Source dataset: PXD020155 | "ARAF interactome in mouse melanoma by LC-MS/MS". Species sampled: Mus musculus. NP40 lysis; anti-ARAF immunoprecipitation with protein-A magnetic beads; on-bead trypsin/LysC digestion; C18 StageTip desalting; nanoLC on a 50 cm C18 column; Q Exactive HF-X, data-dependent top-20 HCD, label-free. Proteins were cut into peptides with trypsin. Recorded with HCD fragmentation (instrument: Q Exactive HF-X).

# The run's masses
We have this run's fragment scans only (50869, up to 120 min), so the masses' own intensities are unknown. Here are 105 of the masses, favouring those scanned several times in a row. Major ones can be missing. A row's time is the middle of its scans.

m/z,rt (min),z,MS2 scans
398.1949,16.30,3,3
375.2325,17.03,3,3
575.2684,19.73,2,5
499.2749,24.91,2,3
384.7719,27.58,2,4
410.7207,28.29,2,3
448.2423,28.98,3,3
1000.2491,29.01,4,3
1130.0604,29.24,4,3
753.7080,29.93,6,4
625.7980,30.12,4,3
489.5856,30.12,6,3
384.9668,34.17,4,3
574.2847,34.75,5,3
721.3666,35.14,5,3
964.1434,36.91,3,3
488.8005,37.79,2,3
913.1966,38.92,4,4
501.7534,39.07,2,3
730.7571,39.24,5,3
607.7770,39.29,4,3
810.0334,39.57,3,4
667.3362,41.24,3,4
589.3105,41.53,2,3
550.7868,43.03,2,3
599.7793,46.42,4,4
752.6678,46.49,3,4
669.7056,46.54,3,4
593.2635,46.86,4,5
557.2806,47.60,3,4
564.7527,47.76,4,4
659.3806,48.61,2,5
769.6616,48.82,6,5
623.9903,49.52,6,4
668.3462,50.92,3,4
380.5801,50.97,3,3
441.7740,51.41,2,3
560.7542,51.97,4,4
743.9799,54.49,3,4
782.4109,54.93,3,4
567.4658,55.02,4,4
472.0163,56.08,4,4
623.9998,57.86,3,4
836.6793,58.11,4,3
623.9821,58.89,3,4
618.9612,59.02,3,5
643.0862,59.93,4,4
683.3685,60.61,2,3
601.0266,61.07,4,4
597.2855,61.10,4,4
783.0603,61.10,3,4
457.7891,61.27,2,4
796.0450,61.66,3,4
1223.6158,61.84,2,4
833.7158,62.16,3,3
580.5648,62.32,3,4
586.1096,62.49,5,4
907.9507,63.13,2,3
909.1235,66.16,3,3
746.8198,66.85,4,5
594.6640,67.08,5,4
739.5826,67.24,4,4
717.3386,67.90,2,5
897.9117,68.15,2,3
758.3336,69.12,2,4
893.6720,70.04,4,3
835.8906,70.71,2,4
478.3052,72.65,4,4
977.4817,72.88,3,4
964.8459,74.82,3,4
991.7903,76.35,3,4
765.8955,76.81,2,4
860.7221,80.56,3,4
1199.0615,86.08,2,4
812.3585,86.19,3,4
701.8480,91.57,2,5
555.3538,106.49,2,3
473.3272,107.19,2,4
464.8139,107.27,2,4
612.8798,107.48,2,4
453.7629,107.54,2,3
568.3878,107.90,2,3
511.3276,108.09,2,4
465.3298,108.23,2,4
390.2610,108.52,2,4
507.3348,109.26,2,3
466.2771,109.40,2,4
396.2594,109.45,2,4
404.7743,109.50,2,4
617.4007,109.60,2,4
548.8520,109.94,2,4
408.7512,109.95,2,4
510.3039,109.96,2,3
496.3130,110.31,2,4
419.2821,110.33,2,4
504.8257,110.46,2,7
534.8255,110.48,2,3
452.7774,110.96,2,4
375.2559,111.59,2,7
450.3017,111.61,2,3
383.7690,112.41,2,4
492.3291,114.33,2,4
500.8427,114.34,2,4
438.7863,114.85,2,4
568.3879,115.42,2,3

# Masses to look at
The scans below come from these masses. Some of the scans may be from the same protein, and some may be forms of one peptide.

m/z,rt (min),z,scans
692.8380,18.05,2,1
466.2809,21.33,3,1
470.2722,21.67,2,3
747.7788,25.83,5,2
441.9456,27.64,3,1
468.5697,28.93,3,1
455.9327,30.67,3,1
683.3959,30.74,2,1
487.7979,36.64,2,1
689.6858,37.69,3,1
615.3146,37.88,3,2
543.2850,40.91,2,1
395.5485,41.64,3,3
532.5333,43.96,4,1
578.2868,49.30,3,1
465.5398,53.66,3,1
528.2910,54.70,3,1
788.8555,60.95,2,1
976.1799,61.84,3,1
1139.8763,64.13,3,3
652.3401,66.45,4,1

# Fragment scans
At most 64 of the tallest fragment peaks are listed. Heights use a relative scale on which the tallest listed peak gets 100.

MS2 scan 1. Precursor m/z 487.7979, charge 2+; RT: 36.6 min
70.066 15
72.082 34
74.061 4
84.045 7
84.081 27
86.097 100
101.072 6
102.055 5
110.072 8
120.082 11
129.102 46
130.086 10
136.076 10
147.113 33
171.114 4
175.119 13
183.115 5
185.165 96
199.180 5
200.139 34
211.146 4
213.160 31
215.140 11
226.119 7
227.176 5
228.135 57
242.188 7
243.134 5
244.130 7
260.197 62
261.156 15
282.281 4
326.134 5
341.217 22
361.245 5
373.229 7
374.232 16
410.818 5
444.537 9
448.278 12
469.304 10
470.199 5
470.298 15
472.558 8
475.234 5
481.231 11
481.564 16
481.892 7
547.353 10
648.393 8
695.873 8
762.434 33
Ion assignments:
147.11: y1
260.20: y2
361.25: y3
448.28: y4
648.39: y6
762.43: y7
213.16: b2
129.10: y1-H2O
130.09: y1-NH3
242.19: y2-H2O
185.17: a2
215.14: internal TL
72.08: V immonium
74.06: T immonium
84.08: K-NH3 immonium
86.10: L/I immonium
Peptide call: LVNTVSTLK, confident
From: Transcription initiation factor TFIID subunit 4B (Taf4b, G5E8Z2)

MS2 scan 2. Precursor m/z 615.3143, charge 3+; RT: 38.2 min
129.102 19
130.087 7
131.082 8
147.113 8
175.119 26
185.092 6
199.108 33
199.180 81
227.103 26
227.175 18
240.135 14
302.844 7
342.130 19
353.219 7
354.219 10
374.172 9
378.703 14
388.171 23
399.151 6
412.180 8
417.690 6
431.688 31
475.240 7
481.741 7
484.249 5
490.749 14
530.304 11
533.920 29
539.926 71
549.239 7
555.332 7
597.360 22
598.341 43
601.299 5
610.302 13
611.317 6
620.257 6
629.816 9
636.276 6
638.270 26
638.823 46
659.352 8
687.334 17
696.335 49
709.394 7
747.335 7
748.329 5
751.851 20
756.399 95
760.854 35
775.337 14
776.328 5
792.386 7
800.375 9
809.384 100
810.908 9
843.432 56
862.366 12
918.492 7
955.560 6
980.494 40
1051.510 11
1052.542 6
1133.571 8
Ion assignments:
175.12: y1
530.30: y4
659.35: y5
756.40: y6
378.70: y6++
843.43: y7
980.49: y8
490.75: y8++
638.82: y12++
696.34: y13++
760.85: y14++
809.38: y15++
539.93: y15+++
227.18: b2
481.74: y8-H2O++
629.82: y12-H2O++
687.33: y13-H2O++
751.85: y14-H2O++
800.38: y15-H2O++
199.18: a2
185.09: internal SP
199.11: internal PE-CO
227.10: internal PE
240.14: internal PAA
342.13: internal PED
399.15: internal PEDG
Peptide call: LIPEDGPAAHSPEQVQR, confident
From: 2-oxoglutarate dehydrogenase-like, mitochondrial (Ogdhl, B2RXT3)

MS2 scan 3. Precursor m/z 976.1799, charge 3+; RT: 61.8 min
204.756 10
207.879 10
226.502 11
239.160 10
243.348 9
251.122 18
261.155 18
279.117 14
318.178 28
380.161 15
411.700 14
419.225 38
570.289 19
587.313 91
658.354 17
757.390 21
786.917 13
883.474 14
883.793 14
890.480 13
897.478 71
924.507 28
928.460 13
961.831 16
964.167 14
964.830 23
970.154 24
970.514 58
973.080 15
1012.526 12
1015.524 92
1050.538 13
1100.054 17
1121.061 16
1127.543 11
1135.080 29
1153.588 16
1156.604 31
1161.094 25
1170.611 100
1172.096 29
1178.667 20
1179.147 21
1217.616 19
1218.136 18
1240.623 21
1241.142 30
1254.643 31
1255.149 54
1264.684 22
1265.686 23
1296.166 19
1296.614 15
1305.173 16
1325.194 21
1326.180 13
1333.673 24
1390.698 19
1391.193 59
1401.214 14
Ion assignments:
261.16: y2
318.18: y3
419.23: y4
587.31: y6
658.35: y7
897.48: y10
1012.53: y11
1161.09: y22++
883.47: y25+++
279.12: b2
380.16: b3
1015.52: b17++
1135.08: b20++
1170.61: b21++
1254.64: b23++
1305.17: b24++
1333.67: b25++
1390.70: b26++
570.29: y6-NH3
1265.69: y24-NH3++
1296.17: b24-H2O++
1325.19: b25-NH3++
251.12: a2
970.15: parent-H2O+++
970.51: parent-NH3+++
1255.15: b23++ isotope
1391.19: b26++ isotope
Peptide call: FMTLLGHSRPIWYVGRDPAAAPATGNK, probable
From: 2-oxoglutarate dehydrogenase-like, mitochondrial (Ogdhl, B2RXT3)

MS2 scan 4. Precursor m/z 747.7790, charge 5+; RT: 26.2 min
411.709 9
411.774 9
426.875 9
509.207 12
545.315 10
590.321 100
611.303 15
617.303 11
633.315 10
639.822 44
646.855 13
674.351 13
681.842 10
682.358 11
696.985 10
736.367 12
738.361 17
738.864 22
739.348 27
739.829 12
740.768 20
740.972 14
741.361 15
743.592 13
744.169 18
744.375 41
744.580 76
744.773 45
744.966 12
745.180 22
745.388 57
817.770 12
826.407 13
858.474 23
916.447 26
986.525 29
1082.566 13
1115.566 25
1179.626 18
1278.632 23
Ion assignments: none
Peptide call: none found

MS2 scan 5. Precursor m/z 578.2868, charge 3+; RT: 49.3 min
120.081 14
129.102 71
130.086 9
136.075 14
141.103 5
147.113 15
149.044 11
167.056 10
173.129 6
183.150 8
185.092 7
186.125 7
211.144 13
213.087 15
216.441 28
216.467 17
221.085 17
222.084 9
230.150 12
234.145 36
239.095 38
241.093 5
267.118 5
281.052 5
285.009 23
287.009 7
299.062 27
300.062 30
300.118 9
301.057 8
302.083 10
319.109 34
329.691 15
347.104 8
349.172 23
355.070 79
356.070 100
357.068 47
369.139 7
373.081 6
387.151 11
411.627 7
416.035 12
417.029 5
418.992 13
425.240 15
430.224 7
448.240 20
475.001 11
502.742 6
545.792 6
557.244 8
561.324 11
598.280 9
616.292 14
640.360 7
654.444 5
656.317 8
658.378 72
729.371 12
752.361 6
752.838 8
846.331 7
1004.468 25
Ion assignments: none
Peptide call: no peptide assigned

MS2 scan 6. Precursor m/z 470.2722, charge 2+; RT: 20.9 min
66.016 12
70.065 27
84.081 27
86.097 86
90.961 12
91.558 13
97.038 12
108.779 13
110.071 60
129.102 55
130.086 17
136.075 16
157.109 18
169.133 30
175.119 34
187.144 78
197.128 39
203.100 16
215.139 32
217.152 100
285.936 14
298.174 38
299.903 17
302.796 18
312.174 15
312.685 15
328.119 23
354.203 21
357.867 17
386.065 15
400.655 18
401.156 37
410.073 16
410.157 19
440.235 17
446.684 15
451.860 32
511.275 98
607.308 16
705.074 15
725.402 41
Ion assignments:
175.12: y1
312.17: y2
440.24: y3
511.28: y4
312.69: y5++
725.40: y6
215.14: b2
157.11: y1-H2O
354.20: y6-H2O++
197.13: b2-H2O
298.17: b3-H2O
187.14: a2
203.10: internal TT
86.10: L/I immonium
110.07: H immonium
Peptide call: LTTIAQHR, confident
From: Transcription initiation factor TFIID subunit 4B (Taf4b, G5E8Z2)

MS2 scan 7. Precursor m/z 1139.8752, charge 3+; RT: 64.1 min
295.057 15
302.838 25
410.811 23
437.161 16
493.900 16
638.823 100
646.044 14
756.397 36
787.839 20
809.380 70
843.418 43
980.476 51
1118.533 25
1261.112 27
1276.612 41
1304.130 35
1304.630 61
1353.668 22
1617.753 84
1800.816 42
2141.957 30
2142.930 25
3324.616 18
Against scan 2, this peptide measures about 1573.68 Da heavier. The peaks in common include that scan's y6, y7, y8, y12++ and y15++.
Ion assignments:
756.40: y6
843.42: y7
980.48: y8
1276.61: y12
638.82: y12++
1617.75: y15
809.38: y15++
1304.13: y24++
1353.67: y25++
437.16: b4
787.84: b14++
1800.82: b16
2141.96: b19
1118.53: parent-CH4SO+++
1304.63: y24++ isotope
Peptide call: SSFDQM[Oxidation]VSGTSFQRLIPEDGPAAHSPEQVQR, probable
From: 2-oxoglutarate dehydrogenase-like, mitochondrial (Ogdhl, B2RXT3)

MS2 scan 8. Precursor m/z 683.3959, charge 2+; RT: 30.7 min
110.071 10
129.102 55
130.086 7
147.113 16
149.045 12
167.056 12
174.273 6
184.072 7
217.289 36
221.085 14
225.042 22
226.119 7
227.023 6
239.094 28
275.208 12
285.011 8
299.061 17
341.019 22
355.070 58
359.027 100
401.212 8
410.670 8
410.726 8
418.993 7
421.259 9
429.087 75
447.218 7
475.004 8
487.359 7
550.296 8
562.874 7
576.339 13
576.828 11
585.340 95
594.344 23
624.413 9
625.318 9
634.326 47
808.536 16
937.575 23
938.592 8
Ion assignments:
147.11: y1
275.21: y2
487.36: y4
624.41: y5
808.54: y7
937.58: y8
129.10: y1-H2O
130.09: y1-NH3
184.07: b3-H2O
110.07: H immonium
Peptide call: GSGNLEAIHVIKK, probable
From: T-complex protein 1 subunit beta (Cct2, P80314)

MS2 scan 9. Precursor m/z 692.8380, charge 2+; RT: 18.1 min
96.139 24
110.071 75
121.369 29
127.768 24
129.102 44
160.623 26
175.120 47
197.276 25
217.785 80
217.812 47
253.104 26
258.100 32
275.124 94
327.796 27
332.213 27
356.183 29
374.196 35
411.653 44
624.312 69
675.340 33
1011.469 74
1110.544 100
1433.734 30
Ion assignments:
175.12: y1
1011.47: y8
1110.54: y9
624.31: y10++
275.12: b2
374.20: b3
356.18: b3-H2O
110.07: H immonium
Peptide call: HHVLHDQEVDR, probable
From: 2-oxoglutarate dehydrogenase-like, mitochondrial (Ogdhl, B2RXT3)

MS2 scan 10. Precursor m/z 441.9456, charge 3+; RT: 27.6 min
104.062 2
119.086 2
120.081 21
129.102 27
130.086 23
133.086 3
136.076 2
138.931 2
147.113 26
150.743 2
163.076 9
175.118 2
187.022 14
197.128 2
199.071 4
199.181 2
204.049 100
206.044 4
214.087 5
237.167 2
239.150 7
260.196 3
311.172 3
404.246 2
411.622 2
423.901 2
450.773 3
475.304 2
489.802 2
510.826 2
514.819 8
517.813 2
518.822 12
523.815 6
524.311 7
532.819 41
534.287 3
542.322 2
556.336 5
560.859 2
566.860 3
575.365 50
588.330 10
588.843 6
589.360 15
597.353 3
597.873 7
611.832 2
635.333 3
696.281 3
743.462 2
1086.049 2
Ion assignments: none
Peptide call: none found

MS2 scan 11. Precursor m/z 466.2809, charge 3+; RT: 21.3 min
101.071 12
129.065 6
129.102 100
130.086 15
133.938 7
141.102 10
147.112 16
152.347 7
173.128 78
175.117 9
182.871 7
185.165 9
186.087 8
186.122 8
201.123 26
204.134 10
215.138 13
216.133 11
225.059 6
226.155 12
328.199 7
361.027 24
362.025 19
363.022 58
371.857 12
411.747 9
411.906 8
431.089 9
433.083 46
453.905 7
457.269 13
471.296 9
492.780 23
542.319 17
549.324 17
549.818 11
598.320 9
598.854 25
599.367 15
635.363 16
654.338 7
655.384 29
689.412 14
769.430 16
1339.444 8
Ion assignments:
175.12: y1
471.30: y4
655.38: y6
328.20: y6++
769.43: y7
492.78: y9++
549.32: y10++
598.85: y11++
201.12: b2
173.13: a2
Peptide call: TVVISKNPSAKPR, confident
From: Nischarin (Nisch, Q80TM9)

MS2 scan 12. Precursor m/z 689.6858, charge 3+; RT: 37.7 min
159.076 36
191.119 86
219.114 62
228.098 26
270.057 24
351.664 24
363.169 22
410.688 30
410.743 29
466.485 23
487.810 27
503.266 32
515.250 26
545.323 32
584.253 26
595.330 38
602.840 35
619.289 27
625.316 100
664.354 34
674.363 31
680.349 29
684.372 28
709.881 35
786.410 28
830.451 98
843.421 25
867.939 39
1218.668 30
Ion assignments: none
Peptide call: unidentified

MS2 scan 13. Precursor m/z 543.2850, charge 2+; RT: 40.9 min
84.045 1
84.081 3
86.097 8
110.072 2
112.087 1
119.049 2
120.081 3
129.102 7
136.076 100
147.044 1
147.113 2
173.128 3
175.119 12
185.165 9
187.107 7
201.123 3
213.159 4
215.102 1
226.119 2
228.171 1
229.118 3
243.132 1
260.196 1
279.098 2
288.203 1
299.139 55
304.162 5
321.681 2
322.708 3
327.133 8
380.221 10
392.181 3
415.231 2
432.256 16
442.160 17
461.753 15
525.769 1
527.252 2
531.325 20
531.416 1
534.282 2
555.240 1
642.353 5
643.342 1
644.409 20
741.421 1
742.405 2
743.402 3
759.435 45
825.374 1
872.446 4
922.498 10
Ion assignments:
175.12: y1
304.16: y2
432.26: y3
531.33: y4
644.41: y5
322.71: y5++
759.44: y6
380.22: y6++
922.50: y7
461.75: y7++
327.13: b2
442.16: b3
555.24: b4
415.23: y3-NH3
741.42: y6-H2O
742.41: y6-NH3
299.14: a2
527.25: a4
534.28: parent-H2O++
185.17: internal LV-CO
201.12: internal DL-CO
213.16: internal LV
228.17: internal VK
229.12: internal DL
279.10: internal YD
392.18: internal YDL
84.05: E-H2O immonium
84.08: K-NH3 immonium
86.10: L/I immonium
112.09: R-NH3 immonium
136.08: Y immonium
Peptide call: YYDLVKER, confident
From: 2-oxoglutarate dehydrogenase-like, mitochondrial (Ogdhl, B2RXT3)

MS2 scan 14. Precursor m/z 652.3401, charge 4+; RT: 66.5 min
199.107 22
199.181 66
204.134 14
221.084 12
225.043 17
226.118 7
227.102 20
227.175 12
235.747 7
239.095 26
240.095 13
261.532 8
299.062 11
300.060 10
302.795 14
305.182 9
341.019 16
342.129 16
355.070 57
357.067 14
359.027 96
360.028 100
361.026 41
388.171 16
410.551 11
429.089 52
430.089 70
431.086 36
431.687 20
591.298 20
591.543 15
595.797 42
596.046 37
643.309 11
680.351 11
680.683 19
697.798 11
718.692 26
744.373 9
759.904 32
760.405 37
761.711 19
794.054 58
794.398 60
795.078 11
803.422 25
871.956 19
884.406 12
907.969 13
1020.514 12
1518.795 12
Compared with scan 2, this peptide measures about 762.41 Da heavier. The peaks in common include that scan's b2. Shifted by that mass, divided by the ion's charge: scan 2's y6 to 1518.80 (y13 here), y6++ to 759.90 (y13++ here), y8++ to 871.96 (y15++ here), y15+++ to 794.05 (y22+++ here).
Ion assignments:
204.13: y2
305.18: y3
1518.80: y13
759.90: y13++
803.42: y14++
871.96: y15++
680.35: y19+++
718.69: y20+++
761.71: y21+++
794.05: y22+++
595.80: y22++++
227.18: b2
199.18: a2
226.12: internal GPA
342.13: internal PED
596.05: y22++++ isotope
680.68: y19+++ isotope
760.41: y13++ isotope
Peptide call: LIPEDGPAAHSPEQVQRLIFCTGK, probable
From: 2-oxoglutarate dehydrogenase-like, mitochondrial (Ogdhl, B2RXT3)

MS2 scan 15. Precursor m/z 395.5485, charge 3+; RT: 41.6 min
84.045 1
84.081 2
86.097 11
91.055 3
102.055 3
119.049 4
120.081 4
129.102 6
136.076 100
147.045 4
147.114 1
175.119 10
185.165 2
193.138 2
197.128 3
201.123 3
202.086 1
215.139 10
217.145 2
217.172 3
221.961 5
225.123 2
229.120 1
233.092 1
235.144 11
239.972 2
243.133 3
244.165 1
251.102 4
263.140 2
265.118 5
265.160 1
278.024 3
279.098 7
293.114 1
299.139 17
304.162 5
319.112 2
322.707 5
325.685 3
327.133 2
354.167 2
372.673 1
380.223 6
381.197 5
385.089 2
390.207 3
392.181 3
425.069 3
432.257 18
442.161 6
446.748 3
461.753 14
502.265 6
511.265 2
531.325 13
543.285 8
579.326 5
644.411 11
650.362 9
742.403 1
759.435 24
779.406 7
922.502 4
Against scan 13, this peptide measures about 99.07 Da heavier. Shared peaks include scan 13's y3, y4, y5, y5++, y6, y6++, y7 and y7++.
Ion assignments:
175.12: y1
304.16: y2
432.26: y3
531.33: y4
644.41: y5
322.71: y5++
759.44: y6
380.22: y6++
922.50: y7
461.75: y7++
543.29: y8++
263.14: b2
742.40: y6-NH3
235.14: a2
201.12: internal DL-CO
229.12: internal DL
251.10: internal YD-CO
279.10: internal YD
299.14: internal YY-CO
327.13: internal YY
392.18: internal YDL
442.16: internal YYD
84.05: E-H2O immonium
84.08: K-NH3 immonium
86.10: L/I immonium
102.06: E immonium
136.08: Y immonium
Peptide call: VYYDLVKER, confident
From: 2-oxoglutarate dehydrogenase-like, mitochondrial (Ogdhl, B2RXT3)

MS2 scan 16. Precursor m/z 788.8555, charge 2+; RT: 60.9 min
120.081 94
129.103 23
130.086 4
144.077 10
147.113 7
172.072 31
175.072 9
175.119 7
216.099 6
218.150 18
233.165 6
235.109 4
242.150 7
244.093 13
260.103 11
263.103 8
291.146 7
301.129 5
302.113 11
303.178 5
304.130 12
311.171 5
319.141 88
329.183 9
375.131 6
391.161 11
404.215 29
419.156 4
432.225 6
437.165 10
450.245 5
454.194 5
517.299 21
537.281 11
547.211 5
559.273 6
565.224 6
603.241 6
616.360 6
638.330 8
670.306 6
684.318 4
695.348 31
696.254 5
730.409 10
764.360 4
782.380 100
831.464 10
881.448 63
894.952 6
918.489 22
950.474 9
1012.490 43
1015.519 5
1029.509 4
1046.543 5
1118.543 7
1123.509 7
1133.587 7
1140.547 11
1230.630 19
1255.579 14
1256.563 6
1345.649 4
Ion assignments:
175.12: y1
303.18: y2
450.25: y3
537.28: y4
638.33: y5
695.35: y6
782.38: y7
881.45: y8
1012.49: y9
1140.55: y10
1255.58: y11
175.07: b2
437.17: b4
565.22: b5
764.36: y7-H2O
432.23: y8-H2O++
1123.51: y10-NH3
304.13: b3-H2O
419.16: b4-H2O
547.21: b5-H2O
216.10: internal DQ-CO
235.11: internal SF
244.09: internal DQ
263.10: internal FD
375.13: internal DQM
391.16: internal FDQ
120.08: F immonium
Peptide call: SSFDQMVSGTSFQR, confident
From: 2-oxoglutarate dehydrogenase-like, mitochondrial (Ogdhl, B2RXT3)

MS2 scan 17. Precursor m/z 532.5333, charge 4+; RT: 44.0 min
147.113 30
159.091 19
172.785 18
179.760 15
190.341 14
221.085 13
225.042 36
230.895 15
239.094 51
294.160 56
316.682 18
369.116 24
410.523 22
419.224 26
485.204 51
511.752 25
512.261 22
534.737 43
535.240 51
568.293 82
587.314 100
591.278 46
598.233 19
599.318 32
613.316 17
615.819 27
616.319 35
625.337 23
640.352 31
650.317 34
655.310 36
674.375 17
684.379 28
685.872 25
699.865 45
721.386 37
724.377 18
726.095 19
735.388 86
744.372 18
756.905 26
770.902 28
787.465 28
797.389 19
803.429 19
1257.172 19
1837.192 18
Relative to scan 3, the neutral mass is about 799.41 Da lighter. Recurring here: scan 3's y4 and y6. Moved by the same mass, divided by the ion's charge: scan 3's b17++ to 615.82 (b10++ here), b20++ to 735.39 (b13++ here), b21++ to 770.90 (b14++ here).
Ion assignments:
147.11: y1
419.22: y4
587.31: y6
294.16: y6++
613.32: y13++
744.37: y15++
640.35: b5
615.82: b10++
699.87: b12++
735.39: b13++
770.90: b14++
159.09: W immonium
616.32: b10++ isotope
Peptide call: SRPIWYVGRDPAAAPATGNK, probable
From: 2-oxoglutarate dehydrogenase-like, mitochondrial (Ogdhl, B2RXT3)

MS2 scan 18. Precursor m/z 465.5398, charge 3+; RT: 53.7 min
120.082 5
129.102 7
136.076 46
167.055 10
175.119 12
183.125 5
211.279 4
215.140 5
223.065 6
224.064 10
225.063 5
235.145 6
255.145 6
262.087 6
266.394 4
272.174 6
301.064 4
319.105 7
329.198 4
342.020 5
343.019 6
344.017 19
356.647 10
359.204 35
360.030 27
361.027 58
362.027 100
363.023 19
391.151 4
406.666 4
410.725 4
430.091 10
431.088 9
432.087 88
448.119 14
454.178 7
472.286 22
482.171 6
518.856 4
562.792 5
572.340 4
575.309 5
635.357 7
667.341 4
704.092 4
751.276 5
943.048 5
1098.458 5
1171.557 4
Ion assignments:
175.12: y1
272.17: y2
359.20: y3
472.29: y4
635.36: y5
262.09: b2
319.11: b3
482.17: b4
255.15: y2-NH3
454.18: a4
136.08: Y immonium
Peptide call: NM[Oxidation]GYYDYISPR, confident
From: 2-oxoglutarate dehydrogenase-like, mitochondrial (Ogdhl, B2RXT3)

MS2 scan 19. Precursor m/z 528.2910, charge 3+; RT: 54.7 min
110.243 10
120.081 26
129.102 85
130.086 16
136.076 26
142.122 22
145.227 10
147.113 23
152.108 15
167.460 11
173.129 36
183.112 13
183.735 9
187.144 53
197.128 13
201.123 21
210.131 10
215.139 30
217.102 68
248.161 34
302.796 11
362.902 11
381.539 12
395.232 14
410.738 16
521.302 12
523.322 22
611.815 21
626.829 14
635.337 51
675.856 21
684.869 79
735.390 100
Ion assignments:
147.11: y1
248.16: y2
395.23: y3
523.32: y4
635.34: y10++
684.87: y11++
735.39: y12++
215.14: b2
129.10: y1-H2O
130.09: y1-NH3
626.83: y10-NH3++
675.86: y11-H2O++
197.13: b2-H2O
187.14: a2
173.13: internal TV-CO
183.11: internal TV-H2O
201.12: internal TV
120.08: F immonium
Peptide call: LTVNDFVRDKFTK, confident
From: Electrogenic aspartate/glutamate antiporter SLC25A12, mitochondrial (Slc25a12, Q8BH59)

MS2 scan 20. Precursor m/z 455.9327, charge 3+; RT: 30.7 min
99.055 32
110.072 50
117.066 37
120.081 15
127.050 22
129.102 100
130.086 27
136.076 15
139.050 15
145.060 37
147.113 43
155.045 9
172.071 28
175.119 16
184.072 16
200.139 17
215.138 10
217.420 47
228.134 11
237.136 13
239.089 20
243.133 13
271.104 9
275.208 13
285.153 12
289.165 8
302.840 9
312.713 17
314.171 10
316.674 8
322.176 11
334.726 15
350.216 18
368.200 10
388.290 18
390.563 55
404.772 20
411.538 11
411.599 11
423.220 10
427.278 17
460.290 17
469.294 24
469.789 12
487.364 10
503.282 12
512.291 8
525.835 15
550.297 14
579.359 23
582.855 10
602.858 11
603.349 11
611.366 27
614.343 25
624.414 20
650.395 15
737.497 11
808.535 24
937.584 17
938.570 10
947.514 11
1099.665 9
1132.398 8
Same neutral mass as scan 8, at another charge and at about the same time. Recurring here: that scan's y1, y2, y4, y5, y7 and y8.
Ion assignments:
147.11: y1
275.21: y2
388.29: y3
487.36: y4
624.41: y5
312.71: y5++
737.50: y6
808.54: y7
404.77: y7++
937.58: y8
469.29: y8++
525.84: y9++
582.86: y10++
611.37: y11++
145.06: b2
129.10: y1-H2O
130.09: y1-NH3
460.29: y8-H2O++
602.86: y11-NH3++
127.05: b2-H2O
184.07: b3-H2O
117.07: a2
285.15: internal GNL
314.17: internal LEA
350.22: internal IHV
110.07: H immonium
Peptide call: GSGNLEAIHVIKK, confident
From: T-complex protein 1 subunit beta (Cct2, P80314)

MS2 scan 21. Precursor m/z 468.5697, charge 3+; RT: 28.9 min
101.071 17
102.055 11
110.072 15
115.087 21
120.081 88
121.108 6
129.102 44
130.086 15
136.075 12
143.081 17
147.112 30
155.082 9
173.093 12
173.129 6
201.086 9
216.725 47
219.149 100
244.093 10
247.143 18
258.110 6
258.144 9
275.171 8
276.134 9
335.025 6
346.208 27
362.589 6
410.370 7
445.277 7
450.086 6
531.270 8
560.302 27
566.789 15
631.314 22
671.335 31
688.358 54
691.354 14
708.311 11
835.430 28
Ion assignments:
147.11: y1
531.27: y8++
566.79: y9++
631.31: y10++
143.08: b2
129.10: y1-H2O
130.09: y1-NH3
115.09: a2
101.07: Q immonium
102.06: E immonium
Peptide call: AAEAEQEMQRIK, probable
From: Merlin (Nf2, P46662)

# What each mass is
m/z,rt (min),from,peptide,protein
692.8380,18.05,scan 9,HHVLHDQEVDR,Ogdhl
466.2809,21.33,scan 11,TVVISKNPSAKPR,Nisch
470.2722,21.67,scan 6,LTTIAQHR,Taf4b
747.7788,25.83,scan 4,unknown,-
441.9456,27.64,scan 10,unknown,-
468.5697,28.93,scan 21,AAEAEQEMQRIK,Nf2
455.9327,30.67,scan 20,GSGNLEAIHVIKK,Cct2
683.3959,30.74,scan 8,GSGNLEAIHVIKK,Cct2
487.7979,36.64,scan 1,LVNTVSTLK,Taf4b
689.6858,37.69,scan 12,unknown,-
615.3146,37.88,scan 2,LIPEDGPAAHSPEQVQR,Ogdhl
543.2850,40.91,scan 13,YYDLVKER,Ogdhl
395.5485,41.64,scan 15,VYYDLVKER,Ogdhl
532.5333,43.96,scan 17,SRPIWYVGRDPAAAPATGNK,Ogdhl
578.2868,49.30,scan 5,unknown,-
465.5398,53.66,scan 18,NM[Oxidation]GYYDYISPR,Ogdhl
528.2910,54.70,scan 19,LTVNDFVRDKFTK,Slc25a12
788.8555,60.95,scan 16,SSFDQMVSGTSFQR,Ogdhl
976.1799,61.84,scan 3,FMTLLGHSRPIWYVGRDPAAAPATGNK,Ogdhl
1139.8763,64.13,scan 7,SSFDQM[Oxidation]VSGTSFQRLIPEDGPAAHSPEQVQR,Ogdhl
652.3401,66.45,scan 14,LIPEDGPAAHSPEQVQRLIFCTGK,Ogdhl

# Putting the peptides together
- Scans 1 and 6: 2 peptides of Transcription initiation factor TFIID subunit 4B (Taf4b, G5E8Z2). These scans cover residues 214-222 and 688-695 of its 850 residues.
- Scans 2, 3, 7, 9, 13, 14, 15, 16, 17 and 18: 10 peptides of 2-oxoglutarate dehydrogenase-like, mitochondrial (Ogdhl, B2RXT3). These scans cover residues 674-684, 856-902 and 948-985 of its 1010 residues.